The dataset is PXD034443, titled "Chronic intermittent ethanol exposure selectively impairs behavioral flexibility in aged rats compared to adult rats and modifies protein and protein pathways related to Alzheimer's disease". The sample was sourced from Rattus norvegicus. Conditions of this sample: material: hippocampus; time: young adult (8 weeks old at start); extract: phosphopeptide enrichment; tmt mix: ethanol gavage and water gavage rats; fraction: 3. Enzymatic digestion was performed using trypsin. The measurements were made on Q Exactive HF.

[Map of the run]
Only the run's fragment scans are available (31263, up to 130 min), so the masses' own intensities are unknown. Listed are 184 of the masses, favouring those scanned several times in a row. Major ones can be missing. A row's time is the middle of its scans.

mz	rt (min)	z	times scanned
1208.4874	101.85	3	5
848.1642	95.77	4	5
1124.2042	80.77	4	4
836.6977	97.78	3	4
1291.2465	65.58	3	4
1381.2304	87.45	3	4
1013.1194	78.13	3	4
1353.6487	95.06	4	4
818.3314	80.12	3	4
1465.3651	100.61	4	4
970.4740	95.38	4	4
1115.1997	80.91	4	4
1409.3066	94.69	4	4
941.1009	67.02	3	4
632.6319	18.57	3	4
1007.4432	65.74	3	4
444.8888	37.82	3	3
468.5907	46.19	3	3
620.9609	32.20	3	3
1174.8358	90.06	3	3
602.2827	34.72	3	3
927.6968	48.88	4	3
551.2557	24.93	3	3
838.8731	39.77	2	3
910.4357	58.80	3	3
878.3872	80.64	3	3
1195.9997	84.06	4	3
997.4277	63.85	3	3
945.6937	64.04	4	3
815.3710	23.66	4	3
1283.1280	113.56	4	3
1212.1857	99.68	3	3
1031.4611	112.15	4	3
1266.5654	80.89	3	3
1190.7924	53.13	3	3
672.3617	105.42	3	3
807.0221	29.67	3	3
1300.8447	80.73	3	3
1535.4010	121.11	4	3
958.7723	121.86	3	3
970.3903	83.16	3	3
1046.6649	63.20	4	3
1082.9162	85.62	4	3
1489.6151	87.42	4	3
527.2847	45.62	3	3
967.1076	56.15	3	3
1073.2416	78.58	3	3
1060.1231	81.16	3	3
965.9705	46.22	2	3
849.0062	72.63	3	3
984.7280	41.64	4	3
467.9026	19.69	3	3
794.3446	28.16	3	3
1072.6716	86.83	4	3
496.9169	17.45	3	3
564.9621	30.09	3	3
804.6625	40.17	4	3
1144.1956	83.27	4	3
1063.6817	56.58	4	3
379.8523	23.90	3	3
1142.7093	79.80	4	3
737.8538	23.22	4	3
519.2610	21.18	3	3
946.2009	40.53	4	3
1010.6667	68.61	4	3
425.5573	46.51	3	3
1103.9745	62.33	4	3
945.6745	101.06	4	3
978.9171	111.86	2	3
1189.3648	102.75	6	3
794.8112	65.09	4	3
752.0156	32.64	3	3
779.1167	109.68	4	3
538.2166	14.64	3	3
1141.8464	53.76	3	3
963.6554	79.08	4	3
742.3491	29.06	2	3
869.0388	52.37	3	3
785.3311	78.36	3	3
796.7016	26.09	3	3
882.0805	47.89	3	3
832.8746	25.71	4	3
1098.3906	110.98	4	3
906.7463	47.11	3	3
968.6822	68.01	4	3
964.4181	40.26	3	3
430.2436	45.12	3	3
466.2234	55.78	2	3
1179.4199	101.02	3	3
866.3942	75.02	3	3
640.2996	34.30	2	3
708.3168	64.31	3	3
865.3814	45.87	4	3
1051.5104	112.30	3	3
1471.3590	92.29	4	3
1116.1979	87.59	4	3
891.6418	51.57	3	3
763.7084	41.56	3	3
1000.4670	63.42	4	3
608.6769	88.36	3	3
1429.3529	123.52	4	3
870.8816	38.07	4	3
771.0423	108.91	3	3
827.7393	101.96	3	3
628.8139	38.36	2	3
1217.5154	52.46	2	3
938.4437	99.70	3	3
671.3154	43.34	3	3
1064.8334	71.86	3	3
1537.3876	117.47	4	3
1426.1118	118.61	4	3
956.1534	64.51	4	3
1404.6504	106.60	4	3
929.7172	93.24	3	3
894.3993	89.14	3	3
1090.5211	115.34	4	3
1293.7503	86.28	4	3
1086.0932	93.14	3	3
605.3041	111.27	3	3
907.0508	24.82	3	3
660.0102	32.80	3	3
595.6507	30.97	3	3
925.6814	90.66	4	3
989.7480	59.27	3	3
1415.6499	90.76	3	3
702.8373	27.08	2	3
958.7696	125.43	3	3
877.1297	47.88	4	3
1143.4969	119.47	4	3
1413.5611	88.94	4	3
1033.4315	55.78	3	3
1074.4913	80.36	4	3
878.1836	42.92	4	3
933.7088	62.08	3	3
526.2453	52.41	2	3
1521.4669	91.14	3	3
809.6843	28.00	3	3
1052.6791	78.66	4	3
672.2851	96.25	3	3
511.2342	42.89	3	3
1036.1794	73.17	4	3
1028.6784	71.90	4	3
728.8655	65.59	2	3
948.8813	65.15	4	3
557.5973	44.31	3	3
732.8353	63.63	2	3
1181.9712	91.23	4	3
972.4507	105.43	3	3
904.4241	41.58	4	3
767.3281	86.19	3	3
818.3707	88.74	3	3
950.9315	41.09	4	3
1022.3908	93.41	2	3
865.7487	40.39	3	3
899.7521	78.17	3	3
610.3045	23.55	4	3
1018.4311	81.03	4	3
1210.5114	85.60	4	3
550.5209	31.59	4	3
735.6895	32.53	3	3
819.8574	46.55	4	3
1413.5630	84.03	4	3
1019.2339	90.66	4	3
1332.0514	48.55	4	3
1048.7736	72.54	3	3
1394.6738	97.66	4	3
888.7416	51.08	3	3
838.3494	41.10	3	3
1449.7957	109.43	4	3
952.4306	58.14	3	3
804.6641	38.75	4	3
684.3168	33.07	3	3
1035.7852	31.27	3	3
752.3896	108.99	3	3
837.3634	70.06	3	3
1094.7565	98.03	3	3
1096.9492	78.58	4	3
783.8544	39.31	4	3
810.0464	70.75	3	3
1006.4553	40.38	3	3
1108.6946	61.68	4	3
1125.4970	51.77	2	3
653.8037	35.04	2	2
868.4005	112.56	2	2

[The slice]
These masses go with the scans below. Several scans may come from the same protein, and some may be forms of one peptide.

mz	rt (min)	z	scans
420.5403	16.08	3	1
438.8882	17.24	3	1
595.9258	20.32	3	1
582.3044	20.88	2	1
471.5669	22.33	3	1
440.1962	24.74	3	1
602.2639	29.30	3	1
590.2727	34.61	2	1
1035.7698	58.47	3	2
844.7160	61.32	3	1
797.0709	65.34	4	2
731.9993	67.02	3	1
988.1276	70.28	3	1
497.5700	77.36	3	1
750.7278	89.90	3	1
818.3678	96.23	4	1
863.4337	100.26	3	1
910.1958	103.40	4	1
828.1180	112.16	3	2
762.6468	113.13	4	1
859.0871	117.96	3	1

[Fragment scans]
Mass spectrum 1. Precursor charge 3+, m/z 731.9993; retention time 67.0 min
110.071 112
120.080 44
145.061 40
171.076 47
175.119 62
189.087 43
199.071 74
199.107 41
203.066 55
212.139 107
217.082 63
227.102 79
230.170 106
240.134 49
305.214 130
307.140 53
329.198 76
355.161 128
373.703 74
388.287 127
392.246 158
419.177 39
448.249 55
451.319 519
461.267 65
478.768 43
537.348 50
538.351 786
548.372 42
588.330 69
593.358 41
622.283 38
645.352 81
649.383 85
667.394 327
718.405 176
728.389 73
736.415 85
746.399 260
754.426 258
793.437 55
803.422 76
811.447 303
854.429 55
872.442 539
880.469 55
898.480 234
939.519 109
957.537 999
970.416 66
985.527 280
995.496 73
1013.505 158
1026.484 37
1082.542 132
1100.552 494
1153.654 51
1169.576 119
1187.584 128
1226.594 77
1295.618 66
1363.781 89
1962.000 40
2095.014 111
Interpretation: [+304.2071]-SS[+79.9663]PSTGS[+79.9663]LDSGSESK[+304.2071], probability 0.75 / [+304.2071]-SSPS[+79.9663]TGS[+79.9663]LDSGSESK[+304.2071], probability 0.20
The fragments leave the site open.
Protein: Arf-GAP with coiled-coil, ANK repeat and PH domain-containing protein 2 (Acap2, Q5FVC7)
Marked peaks under the best match: 145.061 internal SG, 171.076 internal ST-H2O, 189.087 internal ST, 199.071 internal SE-H2O, 203.066 internal DS, 217.082 internal SE, 305.214 cleaved tag, 392.246 b1, 451.319 y1, 461.267 b2-H3PO4, 538.351 y2, 645.352 b4-H3PO4, 649.383 y3-H2O, 667.394 y3, 736.415 y4-H2O, 746.399 b5-H3PO4, 754.426 y4, 793.437 y5-H2O, 803.422 b6-H3PO4, 811.447 y5, 880.469 y6-H2O, 898.480 y6, 970.416 b7-H3PO4, 995.496 y7-H2O, 1013.505 y7

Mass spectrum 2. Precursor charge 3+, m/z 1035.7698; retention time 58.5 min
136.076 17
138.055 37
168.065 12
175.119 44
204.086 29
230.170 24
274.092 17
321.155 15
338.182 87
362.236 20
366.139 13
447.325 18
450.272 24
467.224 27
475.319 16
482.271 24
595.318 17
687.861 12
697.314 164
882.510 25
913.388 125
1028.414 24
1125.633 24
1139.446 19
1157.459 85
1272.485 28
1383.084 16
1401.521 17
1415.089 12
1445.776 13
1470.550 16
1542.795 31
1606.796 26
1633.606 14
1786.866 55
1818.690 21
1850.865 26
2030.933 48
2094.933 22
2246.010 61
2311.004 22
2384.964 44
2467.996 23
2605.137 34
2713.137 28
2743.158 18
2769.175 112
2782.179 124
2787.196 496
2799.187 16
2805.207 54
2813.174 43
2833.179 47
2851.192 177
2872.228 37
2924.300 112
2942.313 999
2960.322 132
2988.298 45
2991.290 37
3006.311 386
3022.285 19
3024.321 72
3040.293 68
Interpretation: [+304.2071]-GLM[+15.9949]AGGRPEGQYS[+79.9663]EDEDTDTEEYR, probability 0.99
Protein: Chaperone Ric-8A (Ric8a, Q80ZG1)
Marked peaks: 136.076 imm Y, 175.119 y1, 321.155 y2-NH3, 338.182 y2, 362.236 b1, 447.325 a2, 467.224 y3, 475.319 b2, 482.271 b7++, 595.318 b9++, 687.861 b11++, 697.314 y5, 913.388 y7, 1028.414 y8, 1125.633 b9-CH4SO, 1139.446 y9-H2O, 1157.459 y9, 1272.485 y10, 1401.521 y11, 1470.550 y12-H3PO4, 1606.796 b13-H3PO4, 1633.606 y13-H3PO4, 1818.690 y15-H3PO4, 1850.865 b15-H3PO4, 2094.933 b17-H3PO4, 2311.004 b19-H3PO4

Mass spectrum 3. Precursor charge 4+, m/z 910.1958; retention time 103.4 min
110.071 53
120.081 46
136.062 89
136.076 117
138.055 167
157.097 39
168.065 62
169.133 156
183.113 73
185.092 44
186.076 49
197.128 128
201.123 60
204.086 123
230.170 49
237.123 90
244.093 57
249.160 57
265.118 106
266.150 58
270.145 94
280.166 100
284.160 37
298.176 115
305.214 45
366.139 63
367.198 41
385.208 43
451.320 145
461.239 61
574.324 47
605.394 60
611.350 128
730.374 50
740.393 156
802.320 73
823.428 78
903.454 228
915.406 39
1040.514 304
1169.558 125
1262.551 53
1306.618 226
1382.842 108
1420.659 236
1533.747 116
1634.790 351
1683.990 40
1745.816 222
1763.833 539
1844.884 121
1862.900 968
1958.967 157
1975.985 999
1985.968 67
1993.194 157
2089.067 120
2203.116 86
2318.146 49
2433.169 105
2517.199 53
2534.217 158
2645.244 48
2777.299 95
Interpretation: LSSPVTYIDQTDDNIIVETLNHEHYEC[+57.0215]K[+304.2071], probability 0.99
Protein: Amine oxidase [flavin-containing] A (Maoa, P21396)
Marked peaks: 110.071 imm H, 136.076 imm Y, 157.097 internal SP-CO, 169.133 internal PV-CO, 183.113 b2-H2O, 185.092 internal SP, 197.128 internal PV, 201.123 b2, 237.123 internal TY-CO, 244.093 internal DQ, 265.118 internal TY, 266.150 internal SPV-H2O, 270.145 b3-H2O, 280.166 internal PVT-H2O, 284.160 internal SPV, 298.176 internal PVT, 305.214 cleaved tag, 367.198 b4-H2O, 385.208 b4, 451.320 y1, 461.239 internal PVTY, 574.324 internal PVTYI, 611.350 y2, 730.374 b7-H2O, 740.393 y3, 903.454 y4, 1040.514 y5, 1169.558 y6, 1306.618 y7, 1420.659 y8, 1533.747 y9, 1634.790 y10, 1745.816 y11-H2O, 1763.833 y11, 1844.884 y12-H2O, 1862.900 y12, 1958.967 y13-NH3, 1975.985 y13, 1985.968 b18-H2O, 2089.067 y14, 2203.116 y15, 2318.146 y16, 2433.169 y17, 2517.199 y18-NH3, 2534.217 y18, 2645.244 y19-NH3, 2777.299 y20

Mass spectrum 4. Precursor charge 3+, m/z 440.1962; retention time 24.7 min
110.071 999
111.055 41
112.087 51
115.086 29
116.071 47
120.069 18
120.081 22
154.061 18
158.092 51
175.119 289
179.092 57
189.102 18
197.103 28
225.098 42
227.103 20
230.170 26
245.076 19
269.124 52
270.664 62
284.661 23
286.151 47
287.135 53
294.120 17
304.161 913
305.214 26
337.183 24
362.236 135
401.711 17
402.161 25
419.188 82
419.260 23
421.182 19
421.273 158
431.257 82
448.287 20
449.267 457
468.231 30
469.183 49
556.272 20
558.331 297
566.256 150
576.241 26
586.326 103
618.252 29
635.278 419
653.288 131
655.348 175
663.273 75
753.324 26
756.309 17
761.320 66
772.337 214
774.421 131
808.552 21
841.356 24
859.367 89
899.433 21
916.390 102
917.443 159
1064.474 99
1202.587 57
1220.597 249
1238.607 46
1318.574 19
Interpretation: [+304.2071]-GSHS[+79.9663]FDER, probability 0.98
Protein: Human immunodeficiency virus type I enhancer-binding protein 2 homolog (Hivep2, Q00900)
Marked peaks: 110.071 imm H, 112.087 imm R-NH3, 120.081 imm F, 158.092 y1-NH3, 175.119 y1, 197.103 internal SH-CO, 225.098 internal SH, 245.076 internal DE, 284.661 b3-H2O++, 286.151 y2-H2O, 287.135 y2-NH3, 304.161 y2, 305.214 cleaved tag, 362.236 b1, 401.711 b5-H3PO4++, 402.161 y3-NH3, 419.188 y3, 421.273 a2, 431.257 b2-H2O, 449.267 b2, 558.331 a3, 566.256 y4, 586.326 b3, 635.278 y5-H3PO4, 655.348 b4-H3PO4, 753.324 b4, 772.337 y6-H3PO4, 859.367 y7-H3PO4, 917.443 b6-H3PO4, 1318.574 precursor

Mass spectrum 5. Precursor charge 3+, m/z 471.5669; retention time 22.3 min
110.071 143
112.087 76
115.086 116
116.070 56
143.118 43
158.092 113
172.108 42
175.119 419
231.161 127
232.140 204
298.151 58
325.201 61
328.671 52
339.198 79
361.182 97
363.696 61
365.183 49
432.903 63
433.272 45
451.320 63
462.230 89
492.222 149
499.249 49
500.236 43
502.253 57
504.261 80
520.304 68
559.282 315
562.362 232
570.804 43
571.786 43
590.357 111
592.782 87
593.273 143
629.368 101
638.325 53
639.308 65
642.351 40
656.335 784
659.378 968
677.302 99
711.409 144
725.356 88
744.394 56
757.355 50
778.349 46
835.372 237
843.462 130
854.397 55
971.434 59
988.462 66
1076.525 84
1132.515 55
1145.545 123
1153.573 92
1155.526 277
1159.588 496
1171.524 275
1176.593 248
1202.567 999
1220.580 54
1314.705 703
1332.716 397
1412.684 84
Interpretation: [+304.2071]-RES[+79.9663]PPSAER, probability 0.99
Protein: Tensin 3 (Tns3, A0A8I6A502)
Marked peaks: 112.087 imm R-NH3, 158.092 y1-NH3, 175.119 y1, 231.161 b1++, 328.671 y6++, 462.230 y4, 559.282 y5, 562.362 a2, 570.804 b8-H3PO4++, 590.357 b2, 638.325 y6-H2O, 639.308 y6-NH3, 656.335 y6, 659.378 b3-H3PO4, 725.356 y7-H3PO4, 757.355 b3, 1412.684 precursor

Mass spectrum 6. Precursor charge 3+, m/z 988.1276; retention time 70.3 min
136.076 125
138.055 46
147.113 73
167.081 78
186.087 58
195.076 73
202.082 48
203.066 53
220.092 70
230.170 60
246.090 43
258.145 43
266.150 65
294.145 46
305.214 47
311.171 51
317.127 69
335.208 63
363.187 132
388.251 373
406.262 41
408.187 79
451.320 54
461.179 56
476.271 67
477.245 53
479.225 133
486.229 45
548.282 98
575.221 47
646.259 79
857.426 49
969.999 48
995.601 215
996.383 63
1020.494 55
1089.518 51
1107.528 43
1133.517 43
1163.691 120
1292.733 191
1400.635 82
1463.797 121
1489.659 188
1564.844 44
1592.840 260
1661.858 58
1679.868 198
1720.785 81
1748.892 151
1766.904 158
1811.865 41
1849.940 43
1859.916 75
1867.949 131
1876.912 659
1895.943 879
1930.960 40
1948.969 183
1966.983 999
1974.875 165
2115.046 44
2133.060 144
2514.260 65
Interpretation: [+304.2071]-EK[+304.2071]EPAEGNESSEAPS[+79.9663]PVNAMNS, probability 0.99
Protein: Neuronal cell adhesion molecule (Nrcam, P97686)
Marked peaks: 186.087 internal NA, 202.082 y2-H2O, 203.066 y2-NH3, 220.092 y2, 246.090 internal MN, 305.214 cleaved tag, 311.171 internal PVN, 317.127 internal NAM, 406.262 a1, 461.179 internal PS[+79.9663]PV, 575.221 internal PS[+79.9663]PVN, 646.259 internal PS[+79.9663]PVNA, 995.601 b3, 996.383 y9, 1163.691 b5, 1292.733 b6, 1463.797 b8, 1564.844 a9, 1592.840 b9, 1661.858 b10-H2O, 1679.868 b10, 1748.892 b11-H2O, 1766.904 b11, 1867.949 a12, 1895.943 b12, 1948.969 b13-H2O, 1966.983 b13, 2133.060 b15-H3PO4, 2514.260 b19-H3PO4

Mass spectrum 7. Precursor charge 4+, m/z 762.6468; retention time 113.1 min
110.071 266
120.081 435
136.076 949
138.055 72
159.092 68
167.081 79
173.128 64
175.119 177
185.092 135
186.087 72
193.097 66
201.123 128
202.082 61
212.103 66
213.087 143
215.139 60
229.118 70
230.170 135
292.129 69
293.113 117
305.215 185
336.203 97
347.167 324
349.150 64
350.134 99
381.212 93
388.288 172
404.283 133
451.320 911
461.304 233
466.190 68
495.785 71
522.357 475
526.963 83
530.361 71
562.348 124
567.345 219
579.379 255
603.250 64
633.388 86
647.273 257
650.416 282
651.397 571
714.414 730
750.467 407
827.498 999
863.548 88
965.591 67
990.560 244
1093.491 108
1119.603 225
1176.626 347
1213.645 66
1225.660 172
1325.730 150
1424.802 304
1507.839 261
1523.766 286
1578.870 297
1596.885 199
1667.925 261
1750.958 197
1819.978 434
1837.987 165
Interpretation: [+304.2071]-VYFIYEGYQGMVDGGSNIVEAK[+304.2071], probability 0.99
Protein: ATP-dependent 6-phosphofructokinase, platelet type (Pfkp, P47860)
Marked peaks: 120.081 imm F, 136.076 imm Y, 186.087 internal QG, 201.123 internal VE-CO, 202.082 internal SN, 229.118 internal VE, 292.129 internal YQ, 293.113 internal YE, 305.215 cleaved tag, 349.150 internal GYQ, 350.134 internal YEG, 404.283 b1, 451.320 y1, 522.357 y2, 567.345 b2, 633.388 y3-H2O, 651.397 y3, 714.414 b3, 750.467 y4, 827.498 b4, 863.548 y5, 990.560 b5, 1119.603 b6, 1176.626 b7

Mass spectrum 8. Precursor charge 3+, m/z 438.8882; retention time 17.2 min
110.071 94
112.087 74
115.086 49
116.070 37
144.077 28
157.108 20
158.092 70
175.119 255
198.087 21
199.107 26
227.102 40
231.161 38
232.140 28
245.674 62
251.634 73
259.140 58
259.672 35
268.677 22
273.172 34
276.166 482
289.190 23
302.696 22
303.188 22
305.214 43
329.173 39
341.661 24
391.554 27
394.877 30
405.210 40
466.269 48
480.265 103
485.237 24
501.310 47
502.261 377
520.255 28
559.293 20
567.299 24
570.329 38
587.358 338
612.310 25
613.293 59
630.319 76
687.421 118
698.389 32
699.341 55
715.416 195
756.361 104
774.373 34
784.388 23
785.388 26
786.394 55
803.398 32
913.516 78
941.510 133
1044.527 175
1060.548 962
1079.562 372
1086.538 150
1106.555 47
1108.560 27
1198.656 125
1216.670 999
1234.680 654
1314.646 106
Interpretation: [+304.2071]-RGS[+79.9663]QPETR, probability 0.99
Protein: FRAT regulator of WNT signaling pathway 1 (Frat1, A0A8I6A4C8)
Marked peaks: 112.087 imm R-NH3, 157.108 y1-H2O, 158.092 y1-NH3, 175.119 y1, 231.161 b1++, 251.634 y4++, 259.140 y2-NH3, 259.672 b2++, 276.166 y2, 305.214 cleaved tag, 405.210 y3, 485.237 y4-NH3, 501.310 b2-NH3, 502.261 y4, 587.358 b3-H3PO4, 612.310 y5-H2O, 613.293 y5-NH3, 630.319 y5, 699.341 y6-H3PO4, 715.416 b4-H3PO4, 756.361 y7-H3PO4, 941.510 b6-H3PO4, 1314.646 precursor

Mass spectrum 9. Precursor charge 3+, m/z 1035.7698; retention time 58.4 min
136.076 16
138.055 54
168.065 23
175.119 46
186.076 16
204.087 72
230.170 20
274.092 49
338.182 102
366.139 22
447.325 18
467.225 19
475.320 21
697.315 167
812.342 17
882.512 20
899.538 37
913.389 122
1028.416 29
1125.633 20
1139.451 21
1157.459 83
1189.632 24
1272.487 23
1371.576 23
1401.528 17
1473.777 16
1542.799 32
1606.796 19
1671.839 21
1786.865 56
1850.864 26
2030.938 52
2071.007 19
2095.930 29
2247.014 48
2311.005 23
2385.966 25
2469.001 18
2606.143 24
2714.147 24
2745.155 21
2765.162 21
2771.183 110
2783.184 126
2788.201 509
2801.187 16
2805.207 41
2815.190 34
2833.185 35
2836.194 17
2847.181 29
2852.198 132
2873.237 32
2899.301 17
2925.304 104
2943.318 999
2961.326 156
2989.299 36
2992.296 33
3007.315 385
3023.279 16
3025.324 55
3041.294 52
Same precursor as scan 2 and at about the same time. Recurring here: that scan's y2, y3, y5, y7, y8, y9, y10 and y11.
Interpretation: [+304.2071]-GLM[+15.9949]AGGRPEGQYS[+79.9663]EDEDTDTEEYR, probability 0.99
Protein: Chaperone Ric-8A (Ric8a, Q80ZG1)
Marked peaks: 136.076 imm Y, 175.119 y1, 338.182 y2, 447.325 a2, 467.225 y3, 475.320 b2, 697.315 y5, 812.342 y6, 899.538 b7-CH4SO, 913.389 y7, 1028.416 y8, 1125.633 b9-CH4SO, 1139.451 y9-H2O, 1157.459 y9, 1189.632 b9, 1272.487 y10, 1401.528 y11, 1473.777 b12-CH4SO, 1606.796 b13-H3PO4, 1850.864 b15-H3PO4, 2311.005 b19-H3PO4, 2385.966 y21-H3PO4, 2833.185 b23-H3PO4

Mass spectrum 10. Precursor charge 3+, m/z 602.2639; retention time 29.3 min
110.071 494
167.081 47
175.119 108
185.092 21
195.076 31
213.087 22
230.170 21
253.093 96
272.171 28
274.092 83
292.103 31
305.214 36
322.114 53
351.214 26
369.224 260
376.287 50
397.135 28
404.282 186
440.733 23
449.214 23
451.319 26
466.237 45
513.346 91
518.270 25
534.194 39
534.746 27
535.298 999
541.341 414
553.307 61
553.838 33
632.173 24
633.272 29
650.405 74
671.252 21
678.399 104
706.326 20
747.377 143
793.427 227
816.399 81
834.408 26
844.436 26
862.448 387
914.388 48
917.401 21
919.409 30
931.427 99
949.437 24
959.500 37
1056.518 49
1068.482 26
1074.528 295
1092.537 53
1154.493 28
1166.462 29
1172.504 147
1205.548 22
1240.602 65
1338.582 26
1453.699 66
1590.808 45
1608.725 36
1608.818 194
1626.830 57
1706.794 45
Interpretation: [+304.2071]-VHHDS[+79.9663]PDPS[+79.9663]PPR, probability 0.99
Protein: BUD13 homolog (Bud13, Q4QQU1)
Marked peaks: 110.071 imm H, 175.119 y1, 185.092 internal PD-CO, 213.087 internal PD, 253.093 internal HD, 272.171 y2, 305.214 cleaved tag, 351.214 y3-H2O, 369.224 y3, 376.287 a1, 404.282 b1, 513.346 a2, 535.298 y5-H3PO4, 541.341 b2, 633.272 y5, 650.405 a3, 678.399 b3, 747.377 y7-H3PO4, 793.427 b4, 862.448 b5-H3PO4, 959.500 b6-H3PO4, 1074.528 b7-H3PO4, 1154.493 b7-H2O, 1166.462 y10-H3PO4, 1172.504 b7, 1338.582 b9-H3PO4

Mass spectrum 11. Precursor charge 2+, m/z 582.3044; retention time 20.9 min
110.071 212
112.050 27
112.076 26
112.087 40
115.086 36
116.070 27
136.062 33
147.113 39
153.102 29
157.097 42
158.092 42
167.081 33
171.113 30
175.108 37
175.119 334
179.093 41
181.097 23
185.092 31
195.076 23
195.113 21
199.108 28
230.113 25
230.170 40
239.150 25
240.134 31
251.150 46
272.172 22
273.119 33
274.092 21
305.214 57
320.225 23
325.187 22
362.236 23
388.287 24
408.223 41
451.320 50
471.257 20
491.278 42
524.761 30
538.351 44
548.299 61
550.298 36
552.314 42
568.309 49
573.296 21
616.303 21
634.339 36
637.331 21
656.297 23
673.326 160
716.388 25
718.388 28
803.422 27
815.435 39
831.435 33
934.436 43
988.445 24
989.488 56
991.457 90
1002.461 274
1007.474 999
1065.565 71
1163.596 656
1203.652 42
Interpretation: [+304.2071]-GEGPASADR, probability 0.99
Protein: Neuronal cell adhesion molecule (Nrcam, P97686)
Marked peaks: 112.087 imm R-NH3, 158.092 y1-NH3, 175.119 y1, 273.119 y2-NH3, 305.214 cleaved tag, 362.236 b1, 491.278 b2, 548.299 b3, 573.296 precursor-H2O++, 616.303 y6, 656.297 y7-NH3, 673.326 y7, 716.388 b5, 803.422 b6, 989.488 b8, 1163.596 precursor

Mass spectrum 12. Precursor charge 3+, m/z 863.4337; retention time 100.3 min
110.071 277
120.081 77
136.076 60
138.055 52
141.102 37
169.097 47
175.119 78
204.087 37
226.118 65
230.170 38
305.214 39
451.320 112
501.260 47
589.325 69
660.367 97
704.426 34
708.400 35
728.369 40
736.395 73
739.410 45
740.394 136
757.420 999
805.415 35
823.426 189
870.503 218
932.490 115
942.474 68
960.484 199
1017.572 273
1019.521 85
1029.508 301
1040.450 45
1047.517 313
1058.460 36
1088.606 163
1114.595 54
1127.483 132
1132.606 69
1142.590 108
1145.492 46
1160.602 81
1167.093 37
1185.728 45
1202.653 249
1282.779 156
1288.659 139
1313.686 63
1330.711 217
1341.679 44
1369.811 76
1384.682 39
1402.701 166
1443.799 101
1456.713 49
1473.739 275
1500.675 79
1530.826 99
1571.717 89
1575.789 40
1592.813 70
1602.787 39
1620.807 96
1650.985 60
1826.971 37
Interpretation: [+304.2071]-SQS[+79.9663]FSHSIQNAFLPPSSITR, probability 0.50 / [+304.2071]-S[+79.9663]QSFSHSIQNAFLPPSSITR, probability 0.45
The fragments leave the site open.
Protein: Similar to KIAA1128 protein (Predicted), isoform CRA_a (Ccser2, A6K9I4)
Marked peaks under the best match: 110.071 imm H, 120.081 imm F, 175.119 y1, 305.214 cleaved tag, 589.325 b3-H3PO4, 660.367 y6, 736.395 b4-H3PO4, 739.410 y7-H2O, 740.394 y7-NH3, 757.420 y7, 823.426 b5-H3PO4, 870.503 y8, 960.484 b6-H3PO4, 1017.572 y9, 1040.450 b6-H2O, 1047.517 b7-H3PO4, 1058.460 b6, 1088.606 y10, 1127.483 b7-H2O, 1145.492 b7, 1160.602 b8-H3PO4, 1202.653 y11, 1288.659 b9-H3PO4, 1313.686 y12-NH3, 1330.711 y12, 1402.701 b10-H3PO4, 1443.799 y13, 1473.739 b11-H3PO4, 1500.675 b10, 1530.826 y14, 1571.717 b11, 1620.807 b12-H3PO4

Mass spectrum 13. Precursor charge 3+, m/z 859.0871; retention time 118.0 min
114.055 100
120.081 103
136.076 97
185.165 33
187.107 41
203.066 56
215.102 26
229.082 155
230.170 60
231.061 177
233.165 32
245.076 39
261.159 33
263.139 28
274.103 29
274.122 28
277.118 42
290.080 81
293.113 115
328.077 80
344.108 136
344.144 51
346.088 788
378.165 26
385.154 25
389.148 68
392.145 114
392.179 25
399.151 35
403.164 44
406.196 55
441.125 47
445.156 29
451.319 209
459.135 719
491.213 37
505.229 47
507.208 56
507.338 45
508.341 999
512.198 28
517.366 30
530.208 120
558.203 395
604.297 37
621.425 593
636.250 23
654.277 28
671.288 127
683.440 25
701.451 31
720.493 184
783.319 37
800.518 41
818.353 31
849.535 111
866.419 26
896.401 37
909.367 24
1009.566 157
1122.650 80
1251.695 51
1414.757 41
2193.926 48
Interpretation: [+42.0106]-ADDDVLFEDVYELC[+57.0215]EVIGK[+304.2071], probability 0.99
Protein: Peripheral plasma membrane protein CASK (Cask, Q62915)
Marked peaks: 114.055 b1, 120.081 imm F, 136.076 imm Y, 187.107 internal DV-CO, 203.066 internal DD-CO, 215.102 internal DV, 229.082 b2, 231.061 internal DD, 233.165 internal LF-CO, 245.076 internal ED, 261.159 internal LF, 263.139 internal VY, 274.122 internal LC[+57.0215], 277.118 internal FE, 290.080 internal C[+57.0215]E, 293.113 internal YE, 344.108 b3, 344.144 internal EDV, 346.088 internal DDD, 378.165 internal DVY, 385.154 internal ELC[+57.0215]-H2O, 389.148 internal C[+57.0215]EV, 392.145 internal FED, 392.179 internal VYE, 403.164 internal ELC[+57.0215], 406.196 internal YEL, 441.125 b4-H2O, 445.156 internal DDDV, 451.319 y1, 459.135 b4, 491.213 internal FEDV, 505.229 internal LFED, 507.208 internal EDVY, 508.341 y2, 530.208 a5, 558.203 b5, 621.425 y3, 671.288 b6, 720.493 y4, 818.353 b7, 849.535 y5, 1009.566 y6, 1122.650 y7, 1251.695 y8, 1414.757 y9

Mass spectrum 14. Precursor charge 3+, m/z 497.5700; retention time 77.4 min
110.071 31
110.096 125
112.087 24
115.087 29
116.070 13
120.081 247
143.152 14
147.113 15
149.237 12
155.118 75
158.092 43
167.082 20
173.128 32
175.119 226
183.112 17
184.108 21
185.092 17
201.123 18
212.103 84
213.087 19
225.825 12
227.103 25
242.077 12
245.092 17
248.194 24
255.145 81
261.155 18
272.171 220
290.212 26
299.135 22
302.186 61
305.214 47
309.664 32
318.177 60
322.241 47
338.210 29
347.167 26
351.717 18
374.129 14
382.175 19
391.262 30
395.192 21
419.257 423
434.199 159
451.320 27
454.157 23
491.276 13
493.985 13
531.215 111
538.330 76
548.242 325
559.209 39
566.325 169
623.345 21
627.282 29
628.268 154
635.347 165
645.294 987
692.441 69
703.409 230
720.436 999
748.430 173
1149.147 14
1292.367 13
Interpretation: [+304.2071]-NFS[+79.9663]LPNSGDR, probability 0.99
Protein: KN motif and ankyrin repeat domains 4 (Kank4, D4A6X3)
Marked peaks: 112.087 imm R-NH3, 120.081 imm F, 158.092 y1-NH3, 175.119 y1, 184.108 internal PN-CO, 212.103 internal PN, 299.135 internal PNS, 305.214 cleaved tag, 347.167 y3, 374.129 internal NSGD, 391.262 a1, 419.257 b1, 434.199 y4, 531.215 y5-NH3, 538.330 a2, 548.242 y5, 566.325 b2, 627.282 y6-H2O, 628.268 y6-NH3, 635.347 b3-H3PO4, 645.294 y6, 748.430 b4-H3PO4

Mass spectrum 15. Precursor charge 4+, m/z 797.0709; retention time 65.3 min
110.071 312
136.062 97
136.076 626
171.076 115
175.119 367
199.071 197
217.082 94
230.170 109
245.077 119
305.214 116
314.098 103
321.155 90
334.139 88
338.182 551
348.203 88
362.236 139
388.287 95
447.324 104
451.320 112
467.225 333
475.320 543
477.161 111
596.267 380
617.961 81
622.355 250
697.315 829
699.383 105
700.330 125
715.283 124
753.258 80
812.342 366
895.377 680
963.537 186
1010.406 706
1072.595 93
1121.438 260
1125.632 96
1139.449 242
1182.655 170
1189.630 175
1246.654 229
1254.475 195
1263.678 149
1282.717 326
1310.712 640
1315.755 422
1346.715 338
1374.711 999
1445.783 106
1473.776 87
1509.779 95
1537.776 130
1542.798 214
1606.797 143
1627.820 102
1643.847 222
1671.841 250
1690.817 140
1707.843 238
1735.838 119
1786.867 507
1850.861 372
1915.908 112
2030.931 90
Against scan 2, the neutral mass is about 79.97 Da heavier. Recurring here: scan 2's b1, b2, y1, y2, y3 and y5.
Interpretation: [+304.2071]-GLM[+15.9949]AGGRPEGQYS[+79.9663]EDEDT[+79.9663]DTEEYR, probability 0.99
Protein: Chaperone Ric-8A (Ric8a, Q80ZG1)
Marked peaks: 136.076 imm Y, 175.119 y1, 199.071 internal DT-H2O, 217.082 internal DT, 245.077 internal ED, 305.214 cleaved tag, 321.155 y2-NH3, 338.182 y2, 362.236 b1, 447.324 a2, 467.225 y3, 475.320 b2, 596.267 y4, 622.355 b3, 697.315 y5, 812.342 y6, 895.377 y7-H3PO4, 963.537 b7, 1010.406 y8-H3PO4, 1125.632 b9-CH4SO, 1139.449 y9-H3PO4, 1182.655 b10-CH4SO, 1189.630 b9, 1246.654 b10, 1254.475 y10-H3PO4, 1310.712 b11-CH4SO, 1346.715 a11, 1374.711 b11, 1473.776 b12-CH4SO, 1509.779 a12, 1537.776 b12, 1606.797 b13-H3PO4, 1735.838 b14-H3PO4, 1850.861 b15-H3PO4

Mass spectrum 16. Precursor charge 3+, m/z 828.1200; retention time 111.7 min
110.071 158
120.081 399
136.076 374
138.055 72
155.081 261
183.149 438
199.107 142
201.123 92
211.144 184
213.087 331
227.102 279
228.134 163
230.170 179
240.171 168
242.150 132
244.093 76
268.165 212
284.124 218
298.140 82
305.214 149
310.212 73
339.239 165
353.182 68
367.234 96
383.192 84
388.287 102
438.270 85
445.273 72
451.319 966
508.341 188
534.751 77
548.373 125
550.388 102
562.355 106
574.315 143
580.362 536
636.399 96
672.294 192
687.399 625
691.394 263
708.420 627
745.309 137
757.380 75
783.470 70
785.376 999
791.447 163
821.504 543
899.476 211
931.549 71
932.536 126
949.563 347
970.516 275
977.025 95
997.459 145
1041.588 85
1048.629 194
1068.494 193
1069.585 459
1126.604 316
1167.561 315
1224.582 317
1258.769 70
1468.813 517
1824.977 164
Interpretation: [+304.2071]-S[+79.9663]AELPDAVGPIVQLQEK[+304.2071], probability 0.99
Protein: KH domain-containing RNA-binding protein QKI (Qki, Q91XU1)
Marked peaks: 155.081 internal GP, 183.149 internal LP-CO, 211.144 internal LP, 213.087 internal PD, 228.134 internal VQ, 242.150 internal QL, 268.165 internal GPI, 284.124 internal PDA, 305.214 cleaved tag, 310.212 internal PIV, 367.234 internal VGPI, 383.192 internal PDAV, 438.270 internal PIVQ, 445.273 b2-H3PO4, 451.319 y1, 562.355 y2-H2O, 574.315 b3-H3PO4, 580.362 y2, 672.294 b3, 687.399 b4-H3PO4, 691.394 y3-NH3, 708.420 y3, 757.380 a4, 785.376 b4, 821.504 y4, 899.476 b6-H3PO4, 931.549 y5-H2O, 932.536 y5-NH3, 949.563 y5, 970.516 b7-H3PO4, 997.459 b6, 1048.629 y6, 1068.494 b7, 1069.585 b8-H3PO4, 1126.604 b9-H3PO4, 1167.561 b8, 1224.582 b9, 1258.769 y8

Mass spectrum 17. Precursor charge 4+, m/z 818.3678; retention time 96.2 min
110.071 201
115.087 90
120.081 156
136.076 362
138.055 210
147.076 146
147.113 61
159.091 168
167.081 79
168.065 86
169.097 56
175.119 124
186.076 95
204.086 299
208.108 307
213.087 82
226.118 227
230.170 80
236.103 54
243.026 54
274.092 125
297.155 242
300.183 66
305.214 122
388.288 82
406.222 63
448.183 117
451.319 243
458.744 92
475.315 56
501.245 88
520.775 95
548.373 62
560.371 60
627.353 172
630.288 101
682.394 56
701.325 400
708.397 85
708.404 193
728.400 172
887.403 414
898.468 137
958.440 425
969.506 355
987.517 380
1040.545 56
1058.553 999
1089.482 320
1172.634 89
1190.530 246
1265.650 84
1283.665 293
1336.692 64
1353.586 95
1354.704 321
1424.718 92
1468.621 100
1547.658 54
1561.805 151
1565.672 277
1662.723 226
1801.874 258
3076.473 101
Interpretation: [+304.2071]-QGHTTSAAPQASS[+79.9663]PPDYTMAWAEYYR, probability 0.95 / [+304.2071]-QGHTTSAAPQAS[+79.9663]SPPDYTMAWAEYYR, probability 0.05
The fragments leave the site open.
Protein: Far upstream element binding protein 3 (Fubp3, G3V829)
Marked peaks under the best match: 110.071 imm H, 136.076 imm Y, 159.091 imm W, 169.097 internal AP, 175.119 y1, 213.087 internal PD, 226.118 internal PQ, 297.155 internal APQ, 305.214 cleaved tag, 406.222 b5-H2O++, 458.744 b6++, 501.245 y3, 520.775 b8-H2O++, 627.353 b3, 630.288 y4, 701.325 y5, 728.400 b4, 887.403 y6, 898.468 b6-H2O, 958.440 y7, 969.506 b7-H2O, 987.517 b7, 1040.545 b8-H2O, 1058.553 b8, 1089.482 y8, 1190.530 y9, 1265.650 b10-H2O, 1283.665 b10, 1336.692 b11-H2O, 1353.586 y10, 1354.704 b11, 1424.718 b12-NH3, 1468.621 y11, 1547.658 y12-H2O, 1565.672 y12, 1662.723 y13

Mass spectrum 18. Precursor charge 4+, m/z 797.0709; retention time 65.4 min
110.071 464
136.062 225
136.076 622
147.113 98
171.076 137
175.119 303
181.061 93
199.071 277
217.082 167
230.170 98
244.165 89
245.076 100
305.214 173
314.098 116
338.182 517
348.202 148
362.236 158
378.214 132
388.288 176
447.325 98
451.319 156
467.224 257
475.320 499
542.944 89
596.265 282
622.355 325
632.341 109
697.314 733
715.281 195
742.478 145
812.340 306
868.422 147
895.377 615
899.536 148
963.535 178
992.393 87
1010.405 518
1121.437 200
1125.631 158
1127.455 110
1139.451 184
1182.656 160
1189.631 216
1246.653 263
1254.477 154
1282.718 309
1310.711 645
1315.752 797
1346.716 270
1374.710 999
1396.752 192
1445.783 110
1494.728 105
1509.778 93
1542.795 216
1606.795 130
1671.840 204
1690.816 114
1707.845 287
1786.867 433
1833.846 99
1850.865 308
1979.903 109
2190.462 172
The same precursor as scan 15 and at about the same time. The peaks in common include that scan's b10, b11, y1, y2, y3, y4, y5 and y6.
Interpretation: [+304.2071]-GLM[+15.9949]AGGRPEGQYS[+79.9663]EDEDT[+79.9663]DTEEYR, probability 0.99
Protein: Chaperone Ric-8A (Ric8a, Q80ZG1)
Marked peaks: 136.076 imm Y, 175.119 y1, 199.071 internal DT-H2O, 217.082 internal DT, 245.076 internal ED, 305.214 cleaved tag, 338.182 y2, 362.236 b1, 447.325 a2, 467.224 y3, 475.320 b2, 596.265 y4, 622.355 b3, 697.314 y5, 812.340 y6, 868.422 b14-H3PO4++, 895.377 y7-H3PO4, 899.536 b7-CH4SO, 963.535 b7, 1010.405 y8-H3PO4, 1125.631 b9-CH4SO, 1139.451 y9-H3PO4, 1182.656 b10-CH4SO, 1189.631 b9, 1246.653 b10, 1254.477 y10-H3PO4, 1310.711 b11-CH4SO, 1346.716 a11, 1374.710 b11, 1606.795 b13-H3PO4, 1850.865 b15-H3PO4, 1979.903 b16-H3PO4

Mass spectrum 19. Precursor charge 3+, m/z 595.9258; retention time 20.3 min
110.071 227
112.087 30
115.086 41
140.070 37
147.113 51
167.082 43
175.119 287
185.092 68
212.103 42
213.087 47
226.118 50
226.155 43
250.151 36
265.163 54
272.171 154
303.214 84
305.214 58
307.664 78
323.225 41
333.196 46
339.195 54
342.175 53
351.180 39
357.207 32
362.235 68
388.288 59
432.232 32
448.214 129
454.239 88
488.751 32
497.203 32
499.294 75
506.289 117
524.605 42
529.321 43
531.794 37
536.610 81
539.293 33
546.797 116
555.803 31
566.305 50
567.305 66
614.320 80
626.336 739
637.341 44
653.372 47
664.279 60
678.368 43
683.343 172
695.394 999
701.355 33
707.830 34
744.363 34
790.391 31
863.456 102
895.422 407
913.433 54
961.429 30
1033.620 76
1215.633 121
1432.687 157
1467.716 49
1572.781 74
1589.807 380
Interpretation: [+304.2071]-GHDS[+79.9663]PDPS[+79.9663]PTRR, probability 0.99
Protein: BUD13 homolog (Bud13, Q4QQU1)
Marked peaks: 110.071 imm H, 112.087 imm R-NH3, 175.119 y1, 185.092 internal PD-CO, 213.087 internal PD, 250.151 b2++, 265.163 y4++, 305.214 cleaved tag, 307.664 b3++, 342.175 b4-H3PO4++, 362.235 b1, 448.214 b6-H3PO4++, 454.239 y8-H3PO4++, 497.203 b6++, 499.294 b2, 529.321 y4, 614.320 b3, 683.343 b4-H3PO4, 695.394 y6-H3PO4, 895.422 b6-H3PO4

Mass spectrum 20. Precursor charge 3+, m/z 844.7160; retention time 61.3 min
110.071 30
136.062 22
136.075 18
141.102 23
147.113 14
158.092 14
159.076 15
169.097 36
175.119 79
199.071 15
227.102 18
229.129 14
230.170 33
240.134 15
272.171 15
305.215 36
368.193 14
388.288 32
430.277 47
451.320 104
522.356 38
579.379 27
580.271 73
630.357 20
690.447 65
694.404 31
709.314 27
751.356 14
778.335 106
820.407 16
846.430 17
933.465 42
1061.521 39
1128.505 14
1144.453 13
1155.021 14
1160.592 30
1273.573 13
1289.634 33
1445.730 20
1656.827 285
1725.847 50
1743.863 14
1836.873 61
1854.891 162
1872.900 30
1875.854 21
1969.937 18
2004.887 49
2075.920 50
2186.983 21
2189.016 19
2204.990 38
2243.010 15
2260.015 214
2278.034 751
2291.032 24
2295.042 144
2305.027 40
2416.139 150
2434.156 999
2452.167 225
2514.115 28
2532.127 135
Interpretation: [+304.2071]-C[+57.0215]DES[+79.9663]PNREVQSSEAEALAR, probability 0.99
Protein: DIRAS family GTPase 2 (Diras2, A0A8I5ZKR8)
Marked peaks: 158.092 y1-NH3, 175.119 y1, 229.129 y2-NH3, 305.215 cleaved tag, 430.277 y4, 580.271 b2, 630.357 y6, 709.314 b3, 751.356 b10-H3PO4++, 778.335 b4-H3PO4, 820.407 y15-NH3++, 846.430 y8, 933.465 y9, 1061.521 y10, 1160.592 y11, 1289.634 y12, 1445.730 y13, 1656.827 y15, 1725.847 y16-H3PO4, 1854.891 y17-H3PO4, 1875.854 b14-H3PO4, 2004.887 b15-H3PO4, 2075.920 b16-H3PO4, 2189.016 b17-H3PO4, 2532.127 precursor

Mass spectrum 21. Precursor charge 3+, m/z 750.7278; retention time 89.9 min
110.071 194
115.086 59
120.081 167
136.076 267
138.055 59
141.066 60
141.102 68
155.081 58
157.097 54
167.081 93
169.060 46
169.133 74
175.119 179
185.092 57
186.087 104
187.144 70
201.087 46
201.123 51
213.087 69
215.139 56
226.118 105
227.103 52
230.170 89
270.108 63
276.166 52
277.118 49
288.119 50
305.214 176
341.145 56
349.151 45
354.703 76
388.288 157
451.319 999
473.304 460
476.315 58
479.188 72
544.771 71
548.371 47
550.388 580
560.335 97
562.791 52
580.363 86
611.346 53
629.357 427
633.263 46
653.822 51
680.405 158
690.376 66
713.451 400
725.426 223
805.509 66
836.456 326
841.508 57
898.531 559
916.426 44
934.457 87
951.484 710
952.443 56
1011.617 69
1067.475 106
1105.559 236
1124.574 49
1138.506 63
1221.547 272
Interpretation: [+304.2071]-PASS[+79.9663]PQDATIGQYVK[+304.2071], probability 0.99
Protein: KN motif and ankyrin repeat domains 4 (Kank4, D4A6X3)
Marked peaks: 136.076 imm Y, 186.087 internal GQ, 187.144 internal TI-CO, 215.139 internal TI, 226.118 internal PQ, 270.108 internal DAT-H2O, 288.119 internal DAT, 305.214 cleaved tag, 341.145 internal PQD, 349.151 internal GQY, 451.319 y1, 473.304 b2, 550.388 y2, 560.335 b3, 629.357 b4-H3PO4, 713.451 y3, 841.508 y4, 898.531 y5, 952.443 b6, 1011.617 y6, 1067.475 b7, 1138.506 b8, 1221.547 b9-H2O

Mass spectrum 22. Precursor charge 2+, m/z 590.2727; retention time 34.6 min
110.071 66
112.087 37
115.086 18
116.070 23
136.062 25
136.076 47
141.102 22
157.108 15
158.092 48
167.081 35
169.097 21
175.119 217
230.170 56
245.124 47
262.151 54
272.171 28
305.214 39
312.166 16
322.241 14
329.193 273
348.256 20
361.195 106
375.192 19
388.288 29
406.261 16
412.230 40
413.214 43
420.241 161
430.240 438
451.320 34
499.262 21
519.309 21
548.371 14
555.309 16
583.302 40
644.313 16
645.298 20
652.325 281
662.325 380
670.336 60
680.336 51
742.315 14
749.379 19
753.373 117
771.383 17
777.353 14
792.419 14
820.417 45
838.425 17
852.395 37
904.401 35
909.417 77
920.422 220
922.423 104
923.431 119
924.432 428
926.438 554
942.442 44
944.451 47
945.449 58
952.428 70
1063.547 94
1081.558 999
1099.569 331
Interpretation: [+304.2071]-DYS[+79.9663]PASR, probability 0.98
Protein: Ankyrin repeat and IBR domain-containing protein 1 (Ankib1, D4A731)
Marked peaks: 112.087 imm R-NH3, 136.076 imm Y, 157.108 y1-H2O, 158.092 y1-NH3, 175.119 y1, 245.124 y2-NH3, 262.151 y2, 305.214 cleaved tag, 412.230 y4-H2O, 413.214 y4-NH3, 420.241 b1, 430.240 y4, 499.262 y5-H3PO4, 555.309 a2, 583.302 b2, 652.325 b3-H3PO4, 662.325 y6-H3PO4, 749.379 b4-H3PO4, 820.417 b5-H3PO4

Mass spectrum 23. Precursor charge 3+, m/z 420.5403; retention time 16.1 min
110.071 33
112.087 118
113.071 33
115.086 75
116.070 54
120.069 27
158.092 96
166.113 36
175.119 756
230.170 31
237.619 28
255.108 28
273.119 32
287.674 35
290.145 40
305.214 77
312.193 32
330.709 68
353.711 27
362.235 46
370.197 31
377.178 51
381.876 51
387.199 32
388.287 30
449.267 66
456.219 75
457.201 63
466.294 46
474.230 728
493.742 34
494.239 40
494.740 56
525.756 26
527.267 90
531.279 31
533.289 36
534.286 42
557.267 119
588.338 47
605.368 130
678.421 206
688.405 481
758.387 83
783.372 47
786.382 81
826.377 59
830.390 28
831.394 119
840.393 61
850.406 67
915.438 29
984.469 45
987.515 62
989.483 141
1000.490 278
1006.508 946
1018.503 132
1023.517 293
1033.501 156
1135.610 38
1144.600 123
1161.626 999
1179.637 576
Interpretation: [+304.2071]-GSRT[+79.9663]PSDR, probability 0.99
Protein: Neuronal cell adhesion molecule (Nrcam, P97686)
Marked peaks: 112.087 imm R-NH3, 158.092 y1-NH3, 175.119 y1, 237.619 y4++, 273.119 y2-NH3, 290.145 y2, 305.214 cleaved tag, 362.235 b1, 377.178 y3, 449.267 b2, 456.219 y4-H2O, 457.201 y4-NH3, 474.230 y4, 557.267 y5-H3PO4, 588.338 b3-NH3, 605.368 b3, 688.405 b4-H3PO4, 758.387 a4, 786.382 b4, 987.515 b7-H3PO4

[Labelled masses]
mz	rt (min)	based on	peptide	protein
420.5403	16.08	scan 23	[+304.2071]-GSRT[+79.9663]PSDR	Nrcam
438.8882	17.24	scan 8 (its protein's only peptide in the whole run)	[+304.2071]-RGS[+79.9663]QPETR	Frat1 (rests on one peptide)
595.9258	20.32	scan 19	[+304.2071]-GHDS[+79.9663]PDPS[+79.9663]PTRR	Bud13
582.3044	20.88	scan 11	[+304.2071]-GEGPASADR	Nrcam
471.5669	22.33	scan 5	[+304.2071]-RES[+79.9663]PPSAER	Tns3
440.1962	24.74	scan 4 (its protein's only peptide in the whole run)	[+304.2071]-GSHS[+79.9663]FDER	Hivep2 (rests on one peptide)
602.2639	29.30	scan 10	[+304.2071]-VHHDS[+79.9663]PDPS[+79.9663]PPR	Bud13
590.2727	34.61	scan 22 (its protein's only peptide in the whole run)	[+304.2071]-DYS[+79.9663]PASR	Ankib1 (rests on one peptide)
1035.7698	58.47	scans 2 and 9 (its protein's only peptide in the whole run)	[+304.2071]-GLM[+15.9949]AGGRPEGQYS[+79.9663]EDEDTDTEEYR	Ric8a (rests on one peptide)
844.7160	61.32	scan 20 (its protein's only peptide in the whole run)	[+304.2071]-C[+57.0215]DES[+79.9663]PNREVQSSEAEALAR	Diras2 (rests on one peptide)
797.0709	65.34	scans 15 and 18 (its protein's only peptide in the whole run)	[+304.2071]-GLM[+15.9949]AGGRPEGQYS[+79.9663]EDEDT[+79.9663]DTEEYR	Ric8a (rests on one peptide)
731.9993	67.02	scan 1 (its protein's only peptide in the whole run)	[+304.2071]-SS[+79.9663]PSTGS[+79.9663]LDSGSESK[+304.2071] (site uncertain)	Acap2 (rests on one peptide)
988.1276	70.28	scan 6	[+304.2071]-EK[+304.2071]EPAEGNESSEAPS[+79.9663]PVNAMNS	Nrcam
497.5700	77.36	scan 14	[+304.2071]-NFS[+79.9663]LPNSGDR	Kank4
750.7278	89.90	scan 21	[+304.2071]-PASS[+79.9663]PQDATIGQYVK[+304.2071]	Kank4
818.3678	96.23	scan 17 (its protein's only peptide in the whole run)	[+304.2071]-QGHTTSAAPQASS[+79.9663]PPDYTMAWAEYYR (site uncertain)	Fubp3 (rests on one peptide)
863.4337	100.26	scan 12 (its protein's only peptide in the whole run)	[+304.2071]-SQS[+79.9663]FSHSIQNAFLPPSSITR (site uncertain)	Ccser2 (rests on one peptide)
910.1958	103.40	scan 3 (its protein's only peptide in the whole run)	LSSPVTYIDQTDDNIIVETLNHEHYEC[+57.0215]K[+304.2071]	Maoa (rests on one peptide)
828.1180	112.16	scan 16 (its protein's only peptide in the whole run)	[+304.2071]-S[+79.9663]AELPDAVGPIVQLQEK[+304.2071]	Qki (rests on one peptide)
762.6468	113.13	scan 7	[+304.2071]-VYFIYEGYQGMVDGGSNIVEAK[+304.2071]	Pfkp
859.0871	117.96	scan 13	[+42.0106]-ADDDVLFEDVYELC[+57.0215]EVIGK[+304.2071]	Cask

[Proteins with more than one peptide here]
- Scans 6, 11 and 23: 3 peptides of Neuronal cell adhesion molecule (Nrcam, P97686). These scans cover residues 935-943, 1147-1154 and 1191-1212 of its 1214 residues.
- Scans 10 and 19: 2 peptides of BUD13 homolog (Bud13, Q4QQU1). These scans cover residues 179-202 of its 636 residues.
- Scans 14 and 21: 2 peptides of KN motif and ankyrin repeat domains 4 (Kank4, D4A6X3). These scans cover residues 82-91 and 567-581 of its 1020 residues.